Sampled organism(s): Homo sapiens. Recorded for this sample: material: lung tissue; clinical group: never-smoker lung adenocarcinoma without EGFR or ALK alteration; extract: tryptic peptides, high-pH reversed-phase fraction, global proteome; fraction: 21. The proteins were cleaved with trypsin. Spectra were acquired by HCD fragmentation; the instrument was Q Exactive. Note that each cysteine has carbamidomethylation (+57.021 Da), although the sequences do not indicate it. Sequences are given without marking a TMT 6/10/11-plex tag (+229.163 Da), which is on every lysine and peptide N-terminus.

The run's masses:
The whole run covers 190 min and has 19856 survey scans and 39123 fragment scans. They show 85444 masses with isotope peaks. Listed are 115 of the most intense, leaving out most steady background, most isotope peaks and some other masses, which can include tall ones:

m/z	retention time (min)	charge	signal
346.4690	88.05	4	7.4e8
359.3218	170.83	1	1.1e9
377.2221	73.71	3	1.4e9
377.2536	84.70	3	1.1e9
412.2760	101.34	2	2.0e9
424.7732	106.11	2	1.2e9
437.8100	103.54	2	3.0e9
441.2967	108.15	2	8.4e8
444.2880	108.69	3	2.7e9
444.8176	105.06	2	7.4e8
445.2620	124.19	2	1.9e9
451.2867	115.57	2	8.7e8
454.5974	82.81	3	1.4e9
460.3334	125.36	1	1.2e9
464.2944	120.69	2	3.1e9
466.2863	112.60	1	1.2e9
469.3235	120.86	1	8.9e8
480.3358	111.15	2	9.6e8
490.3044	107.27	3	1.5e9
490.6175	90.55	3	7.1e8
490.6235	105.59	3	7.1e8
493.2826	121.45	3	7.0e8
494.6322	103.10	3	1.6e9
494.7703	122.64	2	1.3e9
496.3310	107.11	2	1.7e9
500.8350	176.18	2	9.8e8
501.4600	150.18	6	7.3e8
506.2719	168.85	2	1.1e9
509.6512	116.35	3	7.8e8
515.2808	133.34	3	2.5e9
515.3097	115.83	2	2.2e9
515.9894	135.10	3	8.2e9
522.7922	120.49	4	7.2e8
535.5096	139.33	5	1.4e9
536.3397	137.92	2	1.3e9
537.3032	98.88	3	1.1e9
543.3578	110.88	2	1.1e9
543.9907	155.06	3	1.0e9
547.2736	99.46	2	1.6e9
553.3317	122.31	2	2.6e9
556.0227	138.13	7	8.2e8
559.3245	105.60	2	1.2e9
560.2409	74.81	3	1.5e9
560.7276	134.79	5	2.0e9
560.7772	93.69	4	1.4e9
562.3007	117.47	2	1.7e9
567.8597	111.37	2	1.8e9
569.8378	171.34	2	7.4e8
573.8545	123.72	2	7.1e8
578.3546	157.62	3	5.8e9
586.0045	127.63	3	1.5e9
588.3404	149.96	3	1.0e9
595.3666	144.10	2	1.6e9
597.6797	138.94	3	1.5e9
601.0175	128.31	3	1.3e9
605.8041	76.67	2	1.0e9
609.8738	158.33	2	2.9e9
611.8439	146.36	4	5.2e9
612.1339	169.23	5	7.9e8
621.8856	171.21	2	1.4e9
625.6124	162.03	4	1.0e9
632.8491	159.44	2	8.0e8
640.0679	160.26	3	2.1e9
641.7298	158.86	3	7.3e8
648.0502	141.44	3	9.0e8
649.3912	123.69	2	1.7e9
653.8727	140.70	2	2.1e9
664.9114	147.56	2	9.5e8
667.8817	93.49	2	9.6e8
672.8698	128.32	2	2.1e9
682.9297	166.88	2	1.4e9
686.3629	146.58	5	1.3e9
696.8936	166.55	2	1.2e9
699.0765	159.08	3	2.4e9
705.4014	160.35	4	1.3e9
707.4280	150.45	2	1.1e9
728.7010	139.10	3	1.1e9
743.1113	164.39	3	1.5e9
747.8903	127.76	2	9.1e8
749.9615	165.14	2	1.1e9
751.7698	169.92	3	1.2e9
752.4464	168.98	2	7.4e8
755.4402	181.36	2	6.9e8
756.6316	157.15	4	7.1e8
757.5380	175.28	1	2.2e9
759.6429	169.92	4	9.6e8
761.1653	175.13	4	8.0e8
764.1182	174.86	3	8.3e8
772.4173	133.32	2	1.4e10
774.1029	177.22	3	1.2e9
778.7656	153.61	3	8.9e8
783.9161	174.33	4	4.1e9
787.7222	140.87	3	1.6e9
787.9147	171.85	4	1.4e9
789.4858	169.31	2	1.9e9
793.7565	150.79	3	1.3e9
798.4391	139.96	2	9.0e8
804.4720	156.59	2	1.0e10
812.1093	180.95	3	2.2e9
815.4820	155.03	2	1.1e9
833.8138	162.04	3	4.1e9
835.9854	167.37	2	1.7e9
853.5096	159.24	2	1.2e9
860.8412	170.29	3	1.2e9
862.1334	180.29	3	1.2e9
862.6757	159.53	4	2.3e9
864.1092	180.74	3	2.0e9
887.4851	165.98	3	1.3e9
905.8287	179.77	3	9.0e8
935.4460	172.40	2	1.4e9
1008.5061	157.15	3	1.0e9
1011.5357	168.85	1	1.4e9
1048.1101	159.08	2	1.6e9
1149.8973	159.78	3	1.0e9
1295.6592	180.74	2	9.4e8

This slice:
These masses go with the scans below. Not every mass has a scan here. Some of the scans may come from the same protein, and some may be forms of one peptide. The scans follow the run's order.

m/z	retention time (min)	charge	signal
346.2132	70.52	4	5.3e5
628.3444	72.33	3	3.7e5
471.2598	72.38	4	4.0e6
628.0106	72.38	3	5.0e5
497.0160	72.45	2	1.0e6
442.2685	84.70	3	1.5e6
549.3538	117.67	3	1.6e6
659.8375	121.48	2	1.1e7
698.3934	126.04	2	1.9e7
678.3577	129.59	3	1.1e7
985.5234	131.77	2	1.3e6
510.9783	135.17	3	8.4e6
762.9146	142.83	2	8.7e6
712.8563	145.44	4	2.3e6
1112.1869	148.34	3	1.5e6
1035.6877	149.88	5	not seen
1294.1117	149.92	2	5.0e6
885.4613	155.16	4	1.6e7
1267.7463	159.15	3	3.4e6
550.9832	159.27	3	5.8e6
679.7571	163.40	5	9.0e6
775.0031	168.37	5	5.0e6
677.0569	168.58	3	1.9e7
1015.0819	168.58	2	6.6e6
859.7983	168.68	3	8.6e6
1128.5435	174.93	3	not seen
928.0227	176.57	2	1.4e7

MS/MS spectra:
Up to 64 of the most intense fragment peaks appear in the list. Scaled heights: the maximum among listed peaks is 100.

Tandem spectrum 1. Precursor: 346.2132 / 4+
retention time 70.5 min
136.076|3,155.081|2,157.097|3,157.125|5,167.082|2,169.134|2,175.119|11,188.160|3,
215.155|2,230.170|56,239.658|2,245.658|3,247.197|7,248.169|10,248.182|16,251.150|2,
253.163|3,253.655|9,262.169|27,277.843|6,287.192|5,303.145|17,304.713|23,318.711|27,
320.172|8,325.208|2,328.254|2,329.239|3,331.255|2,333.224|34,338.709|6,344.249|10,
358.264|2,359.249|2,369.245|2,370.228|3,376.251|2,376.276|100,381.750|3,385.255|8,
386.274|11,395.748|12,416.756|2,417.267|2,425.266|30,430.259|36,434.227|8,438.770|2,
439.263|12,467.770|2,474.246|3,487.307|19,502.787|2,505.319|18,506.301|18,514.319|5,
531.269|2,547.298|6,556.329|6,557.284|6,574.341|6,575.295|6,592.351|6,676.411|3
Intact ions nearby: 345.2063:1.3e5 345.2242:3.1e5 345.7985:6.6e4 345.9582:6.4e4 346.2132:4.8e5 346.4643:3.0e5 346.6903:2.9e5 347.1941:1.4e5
Best hit: RHLGPSEK
Estimated probability: 99%
Alternative assignments: none in contention
From: ATP-binding cassette sub-family C member 3 (ABCC3, O15438)
Labelled peaks: {"376.276": "y1", "230.170": "whole tag", "430.259": "y6++", "262.169": "b2++", "318.711": "b3++", "487.307": "y2-H2O", "506.301": "b2-NH3", "505.319": "y2", "439.263": "b6++", "395.748": "b5++", "386.274": "b1", "253.655": "b2-NH3++", "338.709": "b4-NH3++", "592.351": "y3", "574.341": "y3-H2O", "676.411": "b4-NH3", "253.163": "y2++", "251.150": "internal-HL", "359.249": "y1-NH3", "155.081": "internal-GP", "358.264": "y1-H2O"}

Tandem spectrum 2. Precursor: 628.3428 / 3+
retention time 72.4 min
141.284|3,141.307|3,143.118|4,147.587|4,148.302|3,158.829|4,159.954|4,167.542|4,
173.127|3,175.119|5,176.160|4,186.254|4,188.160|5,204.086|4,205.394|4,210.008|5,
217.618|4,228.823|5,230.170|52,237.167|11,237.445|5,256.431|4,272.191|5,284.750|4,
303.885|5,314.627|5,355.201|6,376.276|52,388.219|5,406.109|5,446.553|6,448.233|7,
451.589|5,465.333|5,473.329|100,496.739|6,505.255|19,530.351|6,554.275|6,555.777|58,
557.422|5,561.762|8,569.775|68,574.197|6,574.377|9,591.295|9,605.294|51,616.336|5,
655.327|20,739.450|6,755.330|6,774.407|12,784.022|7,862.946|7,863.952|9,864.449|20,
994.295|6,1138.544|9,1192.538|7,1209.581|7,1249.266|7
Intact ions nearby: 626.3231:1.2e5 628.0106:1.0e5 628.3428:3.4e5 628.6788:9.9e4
Best hit: HRGEGENEAVTPK as its M+1 isotope
Estimated probability: 99%
Alternative assignments: none in contention
From: Reticulon-1 (RTN1, Q16799)
Labelled peaks: {"473.329": "y2", "569.775": "b8++", "230.170": "whole tag", "376.276": "y1", "605.294": "b9++", "505.255": "b7++", "237.167": "y2++", "1138.544": "b8", "574.377": "y3", "448.233": "b6++", "1209.581": "b9", "355.201": "b4++", "496.739": "b7-NH3++"}

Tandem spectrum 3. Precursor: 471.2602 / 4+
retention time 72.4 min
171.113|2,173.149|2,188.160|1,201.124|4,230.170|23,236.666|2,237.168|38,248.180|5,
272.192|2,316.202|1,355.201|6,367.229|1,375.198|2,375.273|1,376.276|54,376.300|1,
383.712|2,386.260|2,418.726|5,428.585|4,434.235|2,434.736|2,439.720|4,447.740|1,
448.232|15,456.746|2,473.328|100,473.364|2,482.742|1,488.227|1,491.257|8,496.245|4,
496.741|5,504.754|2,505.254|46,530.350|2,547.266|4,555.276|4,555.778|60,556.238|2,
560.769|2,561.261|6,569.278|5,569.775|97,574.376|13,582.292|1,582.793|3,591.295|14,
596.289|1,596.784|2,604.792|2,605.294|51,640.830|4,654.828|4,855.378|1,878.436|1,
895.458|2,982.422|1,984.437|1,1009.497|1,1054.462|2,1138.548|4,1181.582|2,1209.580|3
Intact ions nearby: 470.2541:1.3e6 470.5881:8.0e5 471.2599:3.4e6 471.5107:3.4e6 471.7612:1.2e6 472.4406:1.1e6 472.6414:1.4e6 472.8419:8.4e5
Best hit: HRGEGENEAVTPK
Estimated probability: 99%
Alternative assignments: none in contention
From: Reticulon-1 (RTN1, Q16799)
Labelled peaks: {"473.328": "y2", "569.775": "b8++", "376.276": "y1", "605.294": "b9++", "505.254": "b7++", "237.168": "y2++", "230.170": "whole tag", "448.232": "b6++", "574.376": "y3", "355.201": "b4++", "561.261": "b8-NH3++", "496.741": "b7-NH3++", "1138.548": "b8", "201.124": "internal-VT", "654.828": "b10++", "496.245": "b7-H2O++", "439.720": "b6-NH3++", "1209.580": "b9", "375.198": "b5-NH3++", "1181.582": "a9", "596.784": "b9-NH3++", "171.113": "internal-AV", "383.712": "b5++", "895.458": "b6", "560.769": "b8-H2O++", "1009.497": "b7", "878.436": "b6-NH3", "596.289": "b9-H2O++", "367.229": "b1"}

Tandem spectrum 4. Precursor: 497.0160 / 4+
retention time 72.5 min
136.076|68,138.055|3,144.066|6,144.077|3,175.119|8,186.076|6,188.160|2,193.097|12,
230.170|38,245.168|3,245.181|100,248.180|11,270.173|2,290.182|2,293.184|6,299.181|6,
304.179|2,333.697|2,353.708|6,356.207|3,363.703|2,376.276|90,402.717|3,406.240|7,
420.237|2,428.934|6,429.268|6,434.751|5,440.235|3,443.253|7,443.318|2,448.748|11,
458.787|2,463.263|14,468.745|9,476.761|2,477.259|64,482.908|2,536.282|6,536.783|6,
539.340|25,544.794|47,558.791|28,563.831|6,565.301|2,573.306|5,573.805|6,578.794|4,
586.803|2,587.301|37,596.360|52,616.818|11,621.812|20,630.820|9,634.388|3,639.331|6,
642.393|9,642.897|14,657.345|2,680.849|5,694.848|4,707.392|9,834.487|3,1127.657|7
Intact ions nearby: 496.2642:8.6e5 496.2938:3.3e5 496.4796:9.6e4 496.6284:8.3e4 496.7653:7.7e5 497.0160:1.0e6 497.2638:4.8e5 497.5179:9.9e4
Best hit: RTHSQGGYGSQGYK as its M+1 isotope
Estimated probability: 99%
Alternative assignments: none in contention
From: Phenylalanine--tRNA ligase alpha subunit (FARSA, Q9Y285)
Labelled peaks: {"376.276": "y1", "136.076": "Y immonium", "477.259": "b7++", "596.360": "y3", "230.170": "whole tag", "587.301": "b9++", "558.791": "b8++", "539.340": "y2", "621.812": "b10-H2O++", "448.748": "b6++", "468.745": "b7-NH3++", "630.820": "b10++", "707.392": "y4-NH3", "694.848": "b11++", "578.794": "b9-NH3++", "356.207": "b4++", "440.235": "b6-NH3++", "420.237": "b5++", "270.173": "y2++", "304.179": "b3-NH3++"}

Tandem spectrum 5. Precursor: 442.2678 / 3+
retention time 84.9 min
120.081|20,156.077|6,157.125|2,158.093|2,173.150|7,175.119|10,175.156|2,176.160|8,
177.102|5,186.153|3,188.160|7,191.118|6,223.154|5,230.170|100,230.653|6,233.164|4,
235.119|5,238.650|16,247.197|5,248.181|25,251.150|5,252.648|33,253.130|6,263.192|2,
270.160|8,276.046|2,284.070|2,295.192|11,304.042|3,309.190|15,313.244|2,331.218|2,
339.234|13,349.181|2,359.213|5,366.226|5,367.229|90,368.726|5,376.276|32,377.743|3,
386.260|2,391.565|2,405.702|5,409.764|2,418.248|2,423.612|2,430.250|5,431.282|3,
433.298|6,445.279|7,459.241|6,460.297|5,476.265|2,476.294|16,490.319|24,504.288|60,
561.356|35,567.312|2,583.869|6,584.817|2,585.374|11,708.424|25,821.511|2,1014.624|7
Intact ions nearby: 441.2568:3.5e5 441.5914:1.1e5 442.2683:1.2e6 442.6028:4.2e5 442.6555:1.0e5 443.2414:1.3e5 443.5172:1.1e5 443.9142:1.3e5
Best hit: HHLFANK
Estimated probability: 99%
Alternative assignments: none in contention
From: Beta-1,3-galactosyl-O-glycosyl-glycoprotein beta-1,6-N-acetylglucosaminyltransferase (GCNT1, Q02742)
Labelled peaks: {"230.170": "whole tag", "367.229": "b1", "504.288": "b2", "561.356": "y3", "252.648": "b2++", "376.276": "y1", "708.424": "y4", "490.319": "y2", "120.081": "F immonium", "476.294": "a2", "309.190": "b3++", "339.234": "a1", "251.150": "internal-HL", "223.154": "internal-HL-CO", "821.511": "y5"}

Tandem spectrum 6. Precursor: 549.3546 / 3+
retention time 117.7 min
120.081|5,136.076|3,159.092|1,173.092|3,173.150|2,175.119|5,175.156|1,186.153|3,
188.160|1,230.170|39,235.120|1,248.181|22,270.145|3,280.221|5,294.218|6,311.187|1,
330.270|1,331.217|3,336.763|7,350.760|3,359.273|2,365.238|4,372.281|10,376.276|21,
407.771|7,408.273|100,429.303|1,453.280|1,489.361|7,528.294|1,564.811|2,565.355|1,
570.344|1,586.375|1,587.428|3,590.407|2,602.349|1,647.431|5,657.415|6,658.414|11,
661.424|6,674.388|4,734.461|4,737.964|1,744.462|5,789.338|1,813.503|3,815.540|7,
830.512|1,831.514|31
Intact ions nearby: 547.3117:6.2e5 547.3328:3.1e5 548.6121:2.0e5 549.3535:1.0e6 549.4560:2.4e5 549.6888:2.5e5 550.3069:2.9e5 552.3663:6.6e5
Best hit: KLDPSGTLK
Estimated probability: 99%
Alternative assignments: none in contention
From: Spatacsin (SPG11, Q96JI7)
Labelled peaks: {"408.273": "b3++", "230.170": "whole tag", "831.514": "y6", "376.276": "y1", "489.361": "y2", "815.540": "b3", "294.218": "b1++", "647.431": "y4", "734.461": "y5", "813.503": "y6-H2O", "587.428": "b1", "350.760": "b2++", "590.407": "y3", "570.344": "b7-H2O++"}

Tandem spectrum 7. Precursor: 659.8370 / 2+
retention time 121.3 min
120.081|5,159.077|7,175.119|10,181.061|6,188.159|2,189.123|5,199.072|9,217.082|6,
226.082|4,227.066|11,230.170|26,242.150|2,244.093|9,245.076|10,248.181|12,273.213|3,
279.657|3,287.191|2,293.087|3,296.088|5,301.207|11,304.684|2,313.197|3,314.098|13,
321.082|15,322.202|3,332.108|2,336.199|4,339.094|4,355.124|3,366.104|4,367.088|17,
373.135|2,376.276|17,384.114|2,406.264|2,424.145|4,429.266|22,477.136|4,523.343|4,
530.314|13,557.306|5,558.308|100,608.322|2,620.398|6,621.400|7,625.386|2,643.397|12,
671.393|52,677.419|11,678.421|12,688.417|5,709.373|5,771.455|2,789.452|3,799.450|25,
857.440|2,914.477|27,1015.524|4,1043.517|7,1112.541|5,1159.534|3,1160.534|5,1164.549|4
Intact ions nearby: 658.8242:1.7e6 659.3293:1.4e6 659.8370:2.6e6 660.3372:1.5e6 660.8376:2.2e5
Best hit: AQEIQDESAV
Estimated probability: 99%
Alternative assignments: none in contention
From: Ras GTPase-activating-like protein IQGAP1 (IQGAP1, P46940)
Labelled peaks: {"558.308": "b3", "671.393": "b4", "914.477": "b6", "230.170": "whole tag", "799.450": "b5", "429.266": "b2", "530.314": "a3", "314.098": "internal-DES-H2O", "643.397": "a4", "227.066": "internal-DE-H2O", "301.207": "b1", "245.076": "internal-DE", "244.093": "internal-QD", "199.072": "internal-ES-H2O", "1043.517": "b7", "159.077": "internal-SA", "217.082": "internal-ES", "1112.541": "b8-H2O", "189.123": "y2", "1015.524": "a7", "355.124": "internal-QDE-H2O", "273.213": "a1", "373.135": "internal-QDE", "332.108": "internal-DES", "771.455": "a5", "242.150": "internal-IQ"}

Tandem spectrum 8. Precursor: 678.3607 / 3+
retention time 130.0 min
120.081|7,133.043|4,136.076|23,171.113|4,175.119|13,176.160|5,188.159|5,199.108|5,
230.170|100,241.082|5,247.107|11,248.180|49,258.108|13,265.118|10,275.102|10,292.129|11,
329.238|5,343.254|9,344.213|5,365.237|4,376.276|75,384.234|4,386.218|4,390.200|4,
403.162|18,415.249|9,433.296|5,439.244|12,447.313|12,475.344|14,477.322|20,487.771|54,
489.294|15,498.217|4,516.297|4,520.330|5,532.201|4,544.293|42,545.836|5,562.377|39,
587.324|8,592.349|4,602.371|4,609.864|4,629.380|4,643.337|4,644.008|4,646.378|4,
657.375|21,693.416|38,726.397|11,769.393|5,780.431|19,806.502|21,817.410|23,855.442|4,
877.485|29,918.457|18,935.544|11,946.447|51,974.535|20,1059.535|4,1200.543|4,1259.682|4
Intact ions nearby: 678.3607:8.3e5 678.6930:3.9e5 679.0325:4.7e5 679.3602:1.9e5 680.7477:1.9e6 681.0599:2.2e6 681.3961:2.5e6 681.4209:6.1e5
Best hit: NAELCEIPPTSDTK
Estimated probability: 99%
Alternative assignments: none in contention
From: UBX domain-containing protein 4 (UBXN4, Q92575)
Labelled peaks: {"230.170": "whole tag", "376.276": "y1", "487.771": "y7++", "946.447": "b6", "544.293": "b3", "877.485": "y6", "817.410": "b5", "657.375": "b4", "974.535": "y7", "477.322": "y2", "780.431": "y5", "918.457": "a6", "403.162": "internal-ELC", "439.244": "y6++", "415.249": "b2", "344.213": "b1", "199.108": "internal-PT", "498.217": "internal-PPTSD", "133.043": "C(cam) immonium", "1059.535": "b7", "629.380": "a4", "516.297": "a3", "171.113": "internal-PT-CO", "592.349": "y3"}

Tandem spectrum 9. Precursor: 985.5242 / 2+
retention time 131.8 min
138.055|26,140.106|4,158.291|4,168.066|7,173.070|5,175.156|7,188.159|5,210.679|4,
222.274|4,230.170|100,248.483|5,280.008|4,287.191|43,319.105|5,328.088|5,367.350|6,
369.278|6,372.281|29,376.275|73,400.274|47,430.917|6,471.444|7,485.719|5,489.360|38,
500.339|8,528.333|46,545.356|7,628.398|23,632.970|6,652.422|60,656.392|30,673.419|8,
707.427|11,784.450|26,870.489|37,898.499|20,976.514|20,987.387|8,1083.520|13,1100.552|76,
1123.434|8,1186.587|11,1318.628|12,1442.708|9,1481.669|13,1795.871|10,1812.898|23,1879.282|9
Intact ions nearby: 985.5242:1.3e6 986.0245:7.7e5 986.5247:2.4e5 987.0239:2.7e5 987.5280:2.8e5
Best hit: GLQQQNSDW(+31.99)YLK
Estimated probability: 90%
Alternative assignments: none in contention
From: Ras GTPase-activating-like protein IQGAP1 (IQGAP1, P46940)
Labelled peaks: {"230.170": "whole tag", "1100.552": "b8", "376.275": "y1", "652.422": "y3", "400.274": "b2", "528.333": "b3", "287.191": "b1", "489.360": "y2", "870.489": "y4", "656.392": "b4", "372.281": "a2", "784.450": "b5", "628.398": "a4", "898.499": "b6", "976.514": "precursor-H2O++", "1083.520": "b8-NH3", "1318.628": "b9", "1186.587": "y7", "1442.708": "y9", "500.339": "a3"}

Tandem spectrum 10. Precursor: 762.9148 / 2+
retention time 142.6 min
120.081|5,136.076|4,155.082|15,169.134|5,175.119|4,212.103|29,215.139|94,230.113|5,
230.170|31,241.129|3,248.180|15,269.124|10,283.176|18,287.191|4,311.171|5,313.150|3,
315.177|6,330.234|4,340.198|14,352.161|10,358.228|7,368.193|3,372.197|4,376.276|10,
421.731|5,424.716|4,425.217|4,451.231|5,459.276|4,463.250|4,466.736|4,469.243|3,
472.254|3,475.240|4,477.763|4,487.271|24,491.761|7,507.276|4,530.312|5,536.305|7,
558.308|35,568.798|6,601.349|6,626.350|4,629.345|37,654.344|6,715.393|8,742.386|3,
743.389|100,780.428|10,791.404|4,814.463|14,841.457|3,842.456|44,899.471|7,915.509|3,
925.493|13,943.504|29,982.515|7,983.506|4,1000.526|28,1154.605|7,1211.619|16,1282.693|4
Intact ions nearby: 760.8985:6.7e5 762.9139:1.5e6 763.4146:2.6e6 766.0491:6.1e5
Best hit: GAEAANVTGPGGVPV
Estimated probability: 99%
Alternative assignments: none in contention
From: Y-box-binding protein 1 (YBX1, P67809)
Labelled peaks: {"743.389": "b6", "215.139": "y2", "842.456": "b7", "629.345": "b5", "558.308": "b4", "230.170": "whole tag", "943.504": "b8", "212.103": "internal-GPG", "1000.526": "b9", "487.271": "b3", "1211.619": "b12", "155.082": "internal-GP", "814.463": "a7", "925.493": "b8-H2O", "269.124": "internal-GPGG", "715.393": "a6", "982.515": "b9-H2O", "358.228": "b2", "1154.605": "b11", "601.349": "a5", "530.312": "a4", "311.171": "internal-PGGV", "983.506": "b9-NH3", "459.276": "a3", "287.191": "b1", "330.234": "a2", "915.509": "a8", "313.150": "internal-TGPG"}

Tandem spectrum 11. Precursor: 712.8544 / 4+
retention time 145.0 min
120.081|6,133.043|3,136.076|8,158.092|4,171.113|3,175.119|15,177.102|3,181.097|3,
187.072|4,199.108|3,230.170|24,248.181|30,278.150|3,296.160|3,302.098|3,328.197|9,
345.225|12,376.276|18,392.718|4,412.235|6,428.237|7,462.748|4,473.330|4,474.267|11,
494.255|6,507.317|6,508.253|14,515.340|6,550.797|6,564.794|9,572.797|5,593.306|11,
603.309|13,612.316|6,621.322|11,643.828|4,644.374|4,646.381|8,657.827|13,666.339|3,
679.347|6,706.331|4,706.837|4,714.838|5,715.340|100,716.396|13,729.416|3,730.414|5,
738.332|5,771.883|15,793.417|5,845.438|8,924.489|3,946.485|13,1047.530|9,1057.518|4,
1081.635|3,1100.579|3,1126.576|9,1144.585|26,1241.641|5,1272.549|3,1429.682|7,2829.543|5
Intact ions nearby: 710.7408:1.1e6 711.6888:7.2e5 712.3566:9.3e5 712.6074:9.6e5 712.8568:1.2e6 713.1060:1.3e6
Best hit: RWM(+15.99)EACLGEDLPPTTELEEGLR as its M+1 isotope
Estimated probability: 85%
Alternative assignments: none in contention
From: Ras GTPase-activating-like protein IQGAP1 (IQGAP1, P46940)
Labelled peaks: {"1144.585": "y10", "230.170": "whole tag", "175.119": "y1", "716.396": "y6", "603.309": "y5", "946.485": "y8", "345.225": "y3", "474.267": "y4", "621.322": "y11++", "1047.530": "y9", "328.197": "y3-NH3", "1126.576": "y10-H2O", "845.438": "y7", "1429.682": "b10-CH4SO", "612.316": "y11-H2O++", "572.797": "y10++", "738.332": "b10-H2O++", "1241.641": "y11", "158.092": "y1-NH3", "278.150": "internal-PPT-H2O", "302.098": "internal-GED", "296.160": "internal-PPT", "133.043": "C(cam) immonium"}

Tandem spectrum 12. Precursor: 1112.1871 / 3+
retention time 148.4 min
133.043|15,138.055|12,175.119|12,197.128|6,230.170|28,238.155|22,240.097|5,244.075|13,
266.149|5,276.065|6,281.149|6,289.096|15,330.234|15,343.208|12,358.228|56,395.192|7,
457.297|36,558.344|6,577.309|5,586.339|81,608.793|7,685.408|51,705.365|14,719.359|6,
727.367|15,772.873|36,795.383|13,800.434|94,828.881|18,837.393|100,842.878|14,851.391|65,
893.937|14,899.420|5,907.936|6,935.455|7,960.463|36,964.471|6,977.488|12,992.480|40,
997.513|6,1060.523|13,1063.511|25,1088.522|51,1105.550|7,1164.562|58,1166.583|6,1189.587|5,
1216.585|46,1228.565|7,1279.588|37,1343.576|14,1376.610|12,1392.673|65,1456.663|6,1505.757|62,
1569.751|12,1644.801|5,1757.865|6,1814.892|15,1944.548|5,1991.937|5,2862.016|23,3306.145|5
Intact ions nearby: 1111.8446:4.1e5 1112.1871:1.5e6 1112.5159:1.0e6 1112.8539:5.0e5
Best hit: QVEVDCQQCM(+15.99)LEILDTAGTEQFTAM(+15.99)R
Estimated probability: 90%
Alternative assignments: none in contention
From: Ras-related protein Rap-1A (RAP1A, P62834)
Labelled peaks: {"800.434": "b5", "586.339": "b3", "1392.673": "y13-CH4SO", "1505.757": "y14-CH4SO", "1164.562": "y11-CH4SO", "358.228": "b1", "1088.522": "b7", "685.408": "b4", "1216.585": "b8", "992.480": "y9-CH4SO", "1279.588": "y12-CH4SO", "457.297": "b2", "960.463": "b6", "230.170": "whole tag", "1063.511": "y10-CH4SO", "330.234": "a1", "133.043": "C(cam) immonium", "1343.576": "y12", "705.365": "y6-CH4SO", "1060.523": "a7", "1569.751": "y14", "1376.610": "b9", "175.119": "y1", "1228.565": "y11", "935.455": "y8-CH4SO", "558.344": "a3", "1456.663": "y13", "577.309": "y5-CH4SO", "1991.937": "b14"}

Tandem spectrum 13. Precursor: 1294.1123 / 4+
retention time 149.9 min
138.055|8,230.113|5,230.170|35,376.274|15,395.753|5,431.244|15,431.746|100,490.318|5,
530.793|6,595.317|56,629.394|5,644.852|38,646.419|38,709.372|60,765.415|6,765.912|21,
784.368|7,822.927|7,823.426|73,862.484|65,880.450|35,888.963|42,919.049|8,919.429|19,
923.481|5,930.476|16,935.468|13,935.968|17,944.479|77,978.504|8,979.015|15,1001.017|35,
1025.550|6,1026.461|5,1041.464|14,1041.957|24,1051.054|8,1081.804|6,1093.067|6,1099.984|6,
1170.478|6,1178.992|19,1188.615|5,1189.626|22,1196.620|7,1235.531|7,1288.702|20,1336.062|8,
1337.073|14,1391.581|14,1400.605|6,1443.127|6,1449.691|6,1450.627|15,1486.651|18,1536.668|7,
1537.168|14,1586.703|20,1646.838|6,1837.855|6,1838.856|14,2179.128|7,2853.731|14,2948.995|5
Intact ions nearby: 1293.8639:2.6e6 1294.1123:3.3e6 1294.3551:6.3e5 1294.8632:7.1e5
Best hit: KCDPTEVELDNQIVTATQSNICDEDSATETCYTYDRNK as its M+2 isotope
Estimated probability: 65%
Alternative assignments: KCDPTEVELDNQIVTATQSN(+0.98)ICDEDSATETCYTYDRNK as its M+1 isotope, 15%; KCDPTEVELDNQIVTATQ(+0.98)SNICDEDSATETCYTYDRNK as its M+1 isotope, 15%
The 1 Da shift has two readings: isotope or deamidation.
From: Immunoglobulin J chain (JCHAIN, P01591)
Labelled peaks (first sequence): {"431.746": "b3++", "944.479": "b12++", "823.426": "b10++", "862.484": "b3", "709.372": "b8++", "595.317": "b6++", "646.419": "y3", "644.852": "b7++", "1001.017": "b13++", "230.170": "whole tag", "880.450": "b11++", "1041.957": "y15++ M+1", "1189.626": "b6", "765.912": "b9++", "1288.702": "b7", "919.429": "y13++", "1178.992": "y17++", "935.968": "b12-NH3++", "376.274": "y1", "1450.627": "y22++", "1537.168": "y24++ M+1", "1391.581": "y21-NH3++", "1041.464": "y15++", "1838.856": "y13 M+1", "935.468": "b12-H2O++", "1336.062": "y20++", "1235.531": "y18++", "1536.668": "y24++", "530.793": "b5++", "1170.478": "y17-NH3++", "1837.855": "y13", "1449.691": "y9", "1025.550": "y6", "629.394": "y3-NH3", "1188.615": "y7", "490.318": "y2", "230.113": "internal-TQ"}

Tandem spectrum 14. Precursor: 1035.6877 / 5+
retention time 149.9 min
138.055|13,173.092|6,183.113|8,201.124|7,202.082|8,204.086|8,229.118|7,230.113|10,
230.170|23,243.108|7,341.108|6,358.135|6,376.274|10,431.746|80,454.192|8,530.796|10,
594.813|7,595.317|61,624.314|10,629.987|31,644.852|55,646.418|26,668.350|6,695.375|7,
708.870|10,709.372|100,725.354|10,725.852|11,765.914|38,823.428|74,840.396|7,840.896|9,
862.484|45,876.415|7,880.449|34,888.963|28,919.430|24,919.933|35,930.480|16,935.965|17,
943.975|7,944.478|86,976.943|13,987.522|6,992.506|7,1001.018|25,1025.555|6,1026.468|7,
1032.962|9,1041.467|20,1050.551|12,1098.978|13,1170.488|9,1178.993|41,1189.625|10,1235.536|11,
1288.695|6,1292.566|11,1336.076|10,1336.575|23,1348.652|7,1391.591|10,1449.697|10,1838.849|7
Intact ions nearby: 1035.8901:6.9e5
Best hit: KCDPTEVELDNQIVTATQSN(+0.98)ICDEDSATETCYTYDRNK as its M+2 isotope
Estimated probability: 35%
Alternative assignments: KCDPTEVELDNQIVTATQSNICDEDSATETCYTYDRNK as its M+3 isotope, 30%; KCDPTEVELDNQIVTATQ(+0.98)SNICDEDSATETCYTYDRNK as its M+2 isotope, 25%
The 1 Da shift has two readings: isotope or deamidation.
From: Immunoglobulin J chain (JCHAIN, P01591)
Labelled peaks (first sequence): {"709.372": "b8++", "944.478": "b12++", "431.746": "b3++", "823.428": "b10++", "595.317": "b6++", "644.852": "b7++", "862.484": "b3", "1178.993": "y17++", "765.914": "b9++", "919.933": "y13++ M+1", "880.449": "b11++", "646.418": "y3", "1001.018": "b13++", "919.430": "y13++", "1336.575": "y20++", "230.170": "whole tag", "1041.467": "y15++", "935.965": "b12-NH3++", "1098.978": "y16++", "976.943": "y14++", "1050.551": "b14++", "1235.536": "y18++", "725.852": "y9++ M+1", "1391.591": "y21-H2O++", "1449.697": "y9", "376.274": "y1", "530.796": "b5++", "1189.625": "b6", "230.113": "internal-TQ", "725.354": "y9++", "1170.488": "y17-NH3++", "840.896": "y11++ M+1", "183.113": "internal-VT-H2O", "1348.652": "y8", "594.813": "y7++", "201.124": "internal-VT", "229.118": "internal-EV", "992.506": "b13-NH3++", "243.108": "internal-NQ", "840.396": "y11++", "173.092": "internal-TA", "358.135": "internal-DNQ", "1025.555": "y6", "1288.695": "b7"}

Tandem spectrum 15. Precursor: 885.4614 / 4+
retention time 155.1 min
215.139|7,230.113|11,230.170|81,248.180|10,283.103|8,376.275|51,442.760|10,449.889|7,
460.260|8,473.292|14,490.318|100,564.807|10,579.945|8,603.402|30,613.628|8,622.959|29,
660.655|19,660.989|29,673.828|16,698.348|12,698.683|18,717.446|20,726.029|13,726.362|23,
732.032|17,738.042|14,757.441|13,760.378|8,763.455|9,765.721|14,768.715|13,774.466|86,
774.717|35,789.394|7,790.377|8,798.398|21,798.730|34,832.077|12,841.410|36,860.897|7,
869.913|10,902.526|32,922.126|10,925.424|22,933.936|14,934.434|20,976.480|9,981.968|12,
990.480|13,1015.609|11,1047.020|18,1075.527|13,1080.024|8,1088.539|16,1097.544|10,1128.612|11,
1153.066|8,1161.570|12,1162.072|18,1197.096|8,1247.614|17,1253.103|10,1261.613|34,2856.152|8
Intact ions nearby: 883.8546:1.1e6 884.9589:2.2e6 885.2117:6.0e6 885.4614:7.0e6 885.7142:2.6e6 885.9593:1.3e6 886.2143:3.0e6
Best hit: TENSERERDVYEELLTQAEIQGNINK as its M+2 isotope
Estimated probability: 99%
Alternative assignments: none in contention
From: Ras GTPase-activating-like protein IQGAP1 (IQGAP1, P46940)
Labelled peaks: {"490.318": "y2", "774.466": "y5", "230.170": "whole tag", "376.275": "y1", "841.410": "b19+++", "774.717": "b17+++", "798.730": "b18+++ M+1", "1261.613": "b19++", "902.526": "y6", "603.402": "y3", "622.959": "b13+++", "660.989": "b14+++ M+1", "925.424": "b13-NH3++", "798.398": "b18+++", "934.434": "b13++ M+1", "717.446": "y4", "660.655": "b14+++", "1162.072": "b17++ M+1", "698.683": "b15+++ M+1", "1047.020": "b15++", "732.032": "b16+++", "1088.539": "b16-H2O++", "673.828": "b9++", "933.936": "b13++", "473.292": "y2-NH3", "757.441": "y5-NH3", "1075.527": "b7", "990.480": "b14++", "981.968": "b14-NH3++", "1161.570": "b17++", "698.348": "b15+++", "1015.609": "y7", "230.113": "internal-TQ", "1253.103": "b19-NH3++", "1097.544": "b16++", "1197.096": "b18++", "790.377": "b5", "579.945": "b12+++", "1153.066": "b17-NH3++", "460.260": "b2", "860.897": "b12-NH3++", "215.139": "internal-LT"}

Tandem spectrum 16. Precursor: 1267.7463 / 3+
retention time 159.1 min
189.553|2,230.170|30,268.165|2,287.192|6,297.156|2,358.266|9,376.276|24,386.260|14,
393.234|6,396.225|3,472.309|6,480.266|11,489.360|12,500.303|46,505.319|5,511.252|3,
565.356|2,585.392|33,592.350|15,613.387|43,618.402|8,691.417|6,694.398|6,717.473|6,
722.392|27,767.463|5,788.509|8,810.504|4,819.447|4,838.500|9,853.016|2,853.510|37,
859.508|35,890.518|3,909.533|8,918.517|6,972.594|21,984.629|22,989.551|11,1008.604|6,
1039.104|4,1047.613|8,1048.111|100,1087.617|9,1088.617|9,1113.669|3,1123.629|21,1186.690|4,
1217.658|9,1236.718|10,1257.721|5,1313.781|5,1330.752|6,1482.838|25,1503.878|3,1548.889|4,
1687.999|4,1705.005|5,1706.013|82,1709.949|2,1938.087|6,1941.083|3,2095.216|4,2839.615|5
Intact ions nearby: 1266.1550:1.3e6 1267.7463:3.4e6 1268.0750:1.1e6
Best hit: no peptide assigned

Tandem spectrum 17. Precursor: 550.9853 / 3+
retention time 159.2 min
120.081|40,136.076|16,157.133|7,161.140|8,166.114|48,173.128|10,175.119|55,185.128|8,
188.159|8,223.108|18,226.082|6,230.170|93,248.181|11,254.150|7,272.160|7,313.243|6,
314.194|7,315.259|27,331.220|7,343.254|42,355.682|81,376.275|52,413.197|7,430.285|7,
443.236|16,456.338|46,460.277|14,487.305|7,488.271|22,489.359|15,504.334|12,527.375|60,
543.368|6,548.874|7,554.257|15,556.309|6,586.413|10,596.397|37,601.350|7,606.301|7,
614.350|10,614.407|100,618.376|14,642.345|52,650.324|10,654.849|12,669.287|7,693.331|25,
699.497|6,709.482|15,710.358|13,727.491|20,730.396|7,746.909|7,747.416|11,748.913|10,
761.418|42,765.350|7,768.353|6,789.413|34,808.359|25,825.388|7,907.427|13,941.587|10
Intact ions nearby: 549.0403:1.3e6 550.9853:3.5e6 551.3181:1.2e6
Best hit: ILASIVDSYERR
Estimated probability: 99%
Alternative assignments: none in contention
From: Eukaryotic translation initiation factor 3 subunit F (EIF3F, O00303)
Labelled peaks: {"614.407": "b4", "230.170": "whole tag", "355.682": "y5++", "527.375": "b3", "175.119": "y1", "166.114": "y2++", "456.338": "b2", "343.254": "b1", "596.397": "b4-H2O", "315.259": "a1", "693.331": "y5-NH3", "808.359": "y6-NH3", "727.491": "b5", "443.236": "y3-NH3", "136.076": "Y immonium", "709.482": "b5-H2O", "907.427": "y7-NH3", "710.358": "y5", "654.849": "y11++", "941.587": "b7", "586.413": "a4", "185.128": "internal-LA", "606.301": "y4-NH3", "272.160": "internal-LAS", "314.194": "y2-NH3", "413.197": "y6++", "157.133": "internal-LA-CO", "331.220": "y2", "254.150": "internal-LAS-H2O", "825.388": "y6", "699.497": "a5"}

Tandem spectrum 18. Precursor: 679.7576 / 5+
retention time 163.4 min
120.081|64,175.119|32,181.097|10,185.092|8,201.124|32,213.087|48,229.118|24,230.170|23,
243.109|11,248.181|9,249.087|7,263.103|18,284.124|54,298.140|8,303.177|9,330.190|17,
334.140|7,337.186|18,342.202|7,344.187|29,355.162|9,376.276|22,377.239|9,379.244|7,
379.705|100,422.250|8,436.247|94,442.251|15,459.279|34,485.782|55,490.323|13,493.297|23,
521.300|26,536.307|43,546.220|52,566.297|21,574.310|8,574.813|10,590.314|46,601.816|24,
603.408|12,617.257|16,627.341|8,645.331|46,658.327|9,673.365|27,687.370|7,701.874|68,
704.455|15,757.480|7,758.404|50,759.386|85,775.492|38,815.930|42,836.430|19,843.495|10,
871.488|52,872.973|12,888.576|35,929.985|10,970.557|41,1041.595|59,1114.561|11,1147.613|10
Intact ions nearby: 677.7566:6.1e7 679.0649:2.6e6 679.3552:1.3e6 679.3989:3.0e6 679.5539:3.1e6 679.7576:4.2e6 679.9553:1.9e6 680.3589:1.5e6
Best hit: YM(+15.99)NPAIVAPDAFDIIDLSAGGQLTTDQRR as its M+1 isotope
Estimated probability: 75%
Alternative assignments: YM(+15.99)N(+0.98)PAIVAPDAFDIIDLSAGGQLTTDQRR, 5%
The 1 Da shift has two readings: isotope or deamidation.
From: Ras GTPase-activating-like protein IQGAP1 (IQGAP1, P46940), if the peptide is right
Labelled peaks (first sequence): {"759.386": "y14++", "701.874": "y13++", "120.081": "F immonium", "1041.595": "b8-CH4SO", "284.124": "internal-APD", "546.220": "internal-PDAFD", "871.488": "b6-CH4SO", "758.404": "b5-CH4SO", "213.087": "internal-PD", "645.331": "y12++", "590.314": "b3-CH4SO", "815.930": "y15++", "970.557": "b7-CH4SO", "459.279": "y3", "201.124": "internal-LS", "175.119": "y1", "229.118": "internal-DI", "601.816": "y11++", "230.170": "whole tag", "566.297": "y10++", "263.103": "internal-FD", "442.251": "y3-NH3", "1114.561": "y10-NH3", "243.109": "internal-GGQ", "929.985": "y17++", "355.162": "internal-APDA", "658.327": "y5-NH3", "574.310": "y4", "185.092": "internal-PD-CO", "687.370": "b4-CH4SO", "334.140": "internal-DAF", "342.202": "internal-DII"}

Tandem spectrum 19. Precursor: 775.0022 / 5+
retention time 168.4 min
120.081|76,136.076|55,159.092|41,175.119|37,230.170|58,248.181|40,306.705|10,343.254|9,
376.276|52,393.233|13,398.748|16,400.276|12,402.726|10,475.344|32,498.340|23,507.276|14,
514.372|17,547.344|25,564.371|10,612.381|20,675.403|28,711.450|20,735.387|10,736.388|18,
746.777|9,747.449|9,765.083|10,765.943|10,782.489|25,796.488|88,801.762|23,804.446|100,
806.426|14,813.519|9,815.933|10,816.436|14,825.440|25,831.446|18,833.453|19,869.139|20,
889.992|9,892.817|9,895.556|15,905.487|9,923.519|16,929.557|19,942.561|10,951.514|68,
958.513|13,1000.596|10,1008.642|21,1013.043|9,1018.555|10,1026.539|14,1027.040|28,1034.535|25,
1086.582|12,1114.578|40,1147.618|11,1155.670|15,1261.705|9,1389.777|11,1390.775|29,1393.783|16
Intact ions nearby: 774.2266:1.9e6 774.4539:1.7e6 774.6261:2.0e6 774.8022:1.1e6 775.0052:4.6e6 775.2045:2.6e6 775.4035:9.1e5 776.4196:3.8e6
Best hit: LGFQEFYIQGGDWGSLICTNM(+15.99)AQLVPSHVK as its M+1 isotope
Estimated probability: 85%
Alternative assignments: none in contention
From: Epoxide hydrolase 1 (EPHX1, P07099)
Labelled peaks: {"804.446": "b5", "796.488": "y5", "120.081": "F immonium", "951.514": "b6", "230.170": "whole tag", "136.076": "Y immonium", "376.276": "y1", "159.092": "W immonium", "1114.578": "b7", "475.344": "y2", "675.403": "b4", "547.344": "b3", "1008.642": "y7", "923.519": "a6", "398.748": "y5++", "895.556": "y6", "400.276": "b2", "1086.582": "a7", "306.705": "y3++", "343.254": "b1", "1013.043": "y16-H2O++"}

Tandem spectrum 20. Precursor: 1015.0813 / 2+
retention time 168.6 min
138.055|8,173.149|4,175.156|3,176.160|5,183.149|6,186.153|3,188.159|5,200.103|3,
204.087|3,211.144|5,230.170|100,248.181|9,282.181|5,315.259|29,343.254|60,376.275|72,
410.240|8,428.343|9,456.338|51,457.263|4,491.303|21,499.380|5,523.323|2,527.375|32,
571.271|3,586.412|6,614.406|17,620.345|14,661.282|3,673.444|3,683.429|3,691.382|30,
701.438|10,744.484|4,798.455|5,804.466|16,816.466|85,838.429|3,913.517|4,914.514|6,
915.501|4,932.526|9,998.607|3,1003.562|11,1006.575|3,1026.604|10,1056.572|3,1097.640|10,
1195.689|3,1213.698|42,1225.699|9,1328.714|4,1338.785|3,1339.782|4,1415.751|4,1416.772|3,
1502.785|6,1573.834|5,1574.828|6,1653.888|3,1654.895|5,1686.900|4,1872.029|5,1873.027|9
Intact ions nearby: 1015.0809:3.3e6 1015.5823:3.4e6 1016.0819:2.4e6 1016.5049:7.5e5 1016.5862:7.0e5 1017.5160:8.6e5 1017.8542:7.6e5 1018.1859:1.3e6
Best hit: LLASSDPLAQIAEDK
Estimated probability: 99%
Alternative assignments: none in contention
From: Mannose-6-phosphate isomerase (MPI, P34949)
Labelled peaks: {"230.170": "whole tag", "816.466": "b6", "376.275": "y1", "343.254": "b1", "456.338": "b2", "1213.698": "y9", "527.375": "b3", "691.382": "y4", "315.259": "a1", "491.303": "y2", "614.406": "b4", "804.466": "y5", "620.345": "y3", "1003.562": "y7", "1097.640": "b9", "701.438": "b5", "1026.604": "b8", "428.343": "a2", "932.526": "y6", "1225.699": "b10", "410.240": "internal-PLAQ", "586.412": "a4", "1574.828": "y13 M+1", "1502.785": "y12", "183.149": "internal-PL-CO", "914.514": "y6-H2O", "1654.895": "b14 M+1", "798.455": "b6-H2O", "282.181": "internal-PLA", "211.144": "internal-PL", "1573.834": "y13", "499.380": "a3", "1686.900": "y14", "915.501": "y6-NH3", "913.517": "b7", "1328.714": "y10", "1339.782": "b11 M+1", "1415.751": "y11", "673.444": "a5", "683.429": "b5-H2O", "1006.575": "precursor-NH3++", "998.607": "a8", "1653.888": "b14", "1195.689": "y9-H2O", "200.103": "internal-AQ", "1338.785": "b11", "523.323": "internal-PLAQI"}

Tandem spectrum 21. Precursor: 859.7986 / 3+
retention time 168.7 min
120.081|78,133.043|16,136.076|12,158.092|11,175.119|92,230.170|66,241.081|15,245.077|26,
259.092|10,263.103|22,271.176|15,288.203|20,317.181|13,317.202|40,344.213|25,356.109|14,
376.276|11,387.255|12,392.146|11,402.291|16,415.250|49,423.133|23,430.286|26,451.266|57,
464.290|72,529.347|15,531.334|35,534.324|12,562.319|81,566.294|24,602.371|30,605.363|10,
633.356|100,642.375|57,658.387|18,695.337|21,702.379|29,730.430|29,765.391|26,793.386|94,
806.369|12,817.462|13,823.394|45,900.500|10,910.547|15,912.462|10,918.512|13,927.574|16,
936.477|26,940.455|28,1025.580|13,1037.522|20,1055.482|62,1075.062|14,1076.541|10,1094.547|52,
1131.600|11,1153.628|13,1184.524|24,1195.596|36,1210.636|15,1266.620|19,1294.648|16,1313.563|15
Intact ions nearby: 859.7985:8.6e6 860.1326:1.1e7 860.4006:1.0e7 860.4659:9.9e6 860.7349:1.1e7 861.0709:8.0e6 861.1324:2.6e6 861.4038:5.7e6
Best hit: SITAQSTFNDLQDLREQILR
Estimated probability: 99%
Alternative assignments: none in contention
From: Ras-related protein Rap-1A (RAP1A, P62834) (or a close relative)
Labelled peaks: {"175.119": "y1", "120.081": "F immonium", "464.290": "y7++", "230.170": "whole tag", "642.375": "y10++", "317.202": "b1", "531.334": "b3", "602.371": "b4", "730.430": "b5", "430.286": "b2", "288.203": "y2", "658.387": "y5", "1294.648": "b10", "927.574": "y7", "402.291": "a2", "910.547": "y7-NH3", "529.347": "y4", "271.176": "y2-NH3", "817.462": "b6", "918.512": "b7", "1153.628": "y9-NH3", "1025.580": "y8-NH3", "158.092": "y1-NH3", "900.500": "b7-H2O"}

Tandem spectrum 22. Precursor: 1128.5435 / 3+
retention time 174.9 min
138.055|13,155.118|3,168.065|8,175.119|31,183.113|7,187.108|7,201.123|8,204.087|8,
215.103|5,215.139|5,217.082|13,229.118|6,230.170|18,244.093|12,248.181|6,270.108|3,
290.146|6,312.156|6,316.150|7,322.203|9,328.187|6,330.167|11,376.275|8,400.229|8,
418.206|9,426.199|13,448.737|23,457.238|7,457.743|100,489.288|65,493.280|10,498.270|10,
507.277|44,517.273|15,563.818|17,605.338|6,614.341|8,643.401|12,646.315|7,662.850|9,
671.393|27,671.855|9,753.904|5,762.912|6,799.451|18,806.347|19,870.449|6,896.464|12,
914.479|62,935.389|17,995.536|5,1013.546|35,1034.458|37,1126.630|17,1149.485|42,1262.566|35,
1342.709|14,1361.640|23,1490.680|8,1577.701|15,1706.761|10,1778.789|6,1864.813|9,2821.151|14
Best hit: GTM(+15.99)SLQDVLTDLSAESEVLDVECEVQDR
Estimated probability: 99%
Alternative assignments: none in contention
From: Diacylglycerol lipase-beta (DAGLB, Q8NCG7)
Labelled peaks: {"914.479": "b7-CH4SO", "507.277": "a3", "1149.485": "y9", "1034.458": "y8", "1262.566": "y10", "1013.546": "b8-CH4SO", "175.119": "y1", "671.393": "b5-CH4SO", "1361.640": "y11", "806.347": "y6", "230.170": "whole tag", "799.451": "b6-CH4SO", "935.389": "y7", "1126.630": "b9-CH4SO", "1577.701": "y13", "517.273": "y4", "1342.709": "b11-CH4SO", "330.167": "internal-LTD", "1706.761": "y14", "1864.813": "y16", "418.206": "y3", "1490.680": "y12", "646.315": "y5", "316.150": "internal-DLS", "312.156": "internal-LTD-H2O", "328.187": "internal-DVL", "290.146": "y2"}

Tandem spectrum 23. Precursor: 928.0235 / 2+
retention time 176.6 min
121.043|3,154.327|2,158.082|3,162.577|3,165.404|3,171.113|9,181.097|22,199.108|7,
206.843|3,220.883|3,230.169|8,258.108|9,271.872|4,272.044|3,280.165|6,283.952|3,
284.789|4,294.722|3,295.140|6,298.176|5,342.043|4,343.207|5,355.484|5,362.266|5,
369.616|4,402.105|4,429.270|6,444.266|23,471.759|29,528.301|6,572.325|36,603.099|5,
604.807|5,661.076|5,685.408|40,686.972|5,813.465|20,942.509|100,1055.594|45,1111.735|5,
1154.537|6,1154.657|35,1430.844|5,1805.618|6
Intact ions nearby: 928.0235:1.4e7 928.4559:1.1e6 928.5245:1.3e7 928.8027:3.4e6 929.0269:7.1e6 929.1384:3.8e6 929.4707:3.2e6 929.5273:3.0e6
Best hit: VDQIQEIVTGNPTVI
Estimated probability: 99%
Alternative assignments: none in contention
From: Ras GTPase-activating-like protein IQGAP1 (IQGAP1, P46940)
Labelled peaks: {"942.509": "b6", "1055.594": "b7", "685.408": "b4", "572.325": "b3", "1154.657": "b8", "444.266": "b2", "181.097": "internal-PT-H2O", "813.465": "b5", "171.113": "internal-PT-CO", "258.108": "internal-QE", "230.169": "whole tag", "199.108": "internal-PT", "280.165": "internal-PTV-H2O", "429.270": "y4", "298.176": "internal-PTV"}

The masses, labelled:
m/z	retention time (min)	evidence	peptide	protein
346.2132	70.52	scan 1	RHLGPSEK	ABCC3
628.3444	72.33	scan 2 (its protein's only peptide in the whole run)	HRGEGENEAVTPK as its M+1 isotope	RTN1 (rests on one peptide)
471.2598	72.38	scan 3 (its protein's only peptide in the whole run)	HRGEGENEAVTPK	RTN1 (rests on one peptide)
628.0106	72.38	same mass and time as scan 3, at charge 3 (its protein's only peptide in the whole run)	HRGEGENEAVTPK	RTN1 (rests on one peptide)
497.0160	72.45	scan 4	RTHSQGGYGSQGYK as its M+1 isotope	FARSA
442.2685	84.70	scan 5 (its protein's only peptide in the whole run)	HHLFANK	GCNT1 (rests on one peptide)
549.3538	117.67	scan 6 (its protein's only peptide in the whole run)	KLDPSGTLK	SPG11 (rests on one peptide)
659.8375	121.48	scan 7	AQEIQDESAV	IQGAP1
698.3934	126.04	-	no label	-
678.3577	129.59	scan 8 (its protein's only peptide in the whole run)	NAELCEIPPTSDTK	UBXN4 (rests on one peptide)
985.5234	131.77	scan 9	GLQQQNSDW(+31.99)YLK	IQGAP1
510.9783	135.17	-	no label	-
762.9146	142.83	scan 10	GAEAANVTGPGGVPV	YBX1
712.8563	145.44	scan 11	RWM(+15.99)EACLGEDLPPTTELEEGLR as its M+1 isotope	IQGAP1
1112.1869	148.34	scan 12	QVEVDCQQCM(+15.99)LEILDTAGTEQFTAM(+15.99)R	RAP1A
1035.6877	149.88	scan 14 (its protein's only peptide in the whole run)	KCDPTEVELDNQIVTATQSN(+0.98)ICDEDSATETCYTYDRNK as its M+2 isotope (uncertain)	JCHAIN (rests on one peptide)
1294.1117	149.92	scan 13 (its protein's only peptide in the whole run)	KCDPTEVELDNQIVTATQSNICDEDSATETCYTYDRNK as its M+2 isotope (uncertain)	JCHAIN (rests on one peptide)
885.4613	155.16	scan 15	TENSERERDVYEELLTQAEIQGNINK as its M+2 isotope	IQGAP1
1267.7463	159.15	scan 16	no label	-
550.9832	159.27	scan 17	ILASIVDSYERR	EIF3F
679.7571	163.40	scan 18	YM(+15.99)NPAIVAPDAFDIIDLSAGGQLTTDQRR as its M+1 isotope (uncertain)	IQGAP1, if the peptide is right
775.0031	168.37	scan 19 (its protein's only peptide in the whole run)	LGFQEFYIQGGDWGSLICTNM(+15.99)AQLVPSHVK as its M+1 isotope	EPHX1 (rests on one peptide)
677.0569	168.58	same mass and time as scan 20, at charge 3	LLASSDPLAQIAEDK	MPI
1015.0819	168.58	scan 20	LLASSDPLAQIAEDK	MPI
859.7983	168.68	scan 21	SITAQSTFNDLQDLREQILR	RAP1A (or a close relative)
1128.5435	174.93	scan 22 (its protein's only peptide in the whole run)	GTM(+15.99)SLQDVLTDLSAESEVLDVECEVQDR	DAGLB (rests on one peptide)
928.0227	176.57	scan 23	VDQIQEIVTGNPTVI	IQGAP1

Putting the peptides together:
- Scans 7, 9, 11, 15 and 23: 5 peptides of Ras GTPase-activating-like protein IQGAP1 (IQGAP1, P46940). These scans cover residues 52-73, 277-302, 337-348, 591-600 and 1038-1052 of its 1657 residues. Scan 18 may belong here too.
- Scans 12 and 21: 2 peptides of Ras-related protein Rap-1A (RAP1A, P62834). These scans cover residues 43-68 and 83-102 of its 184 residues. 1 of the peptides could also come from a close relative.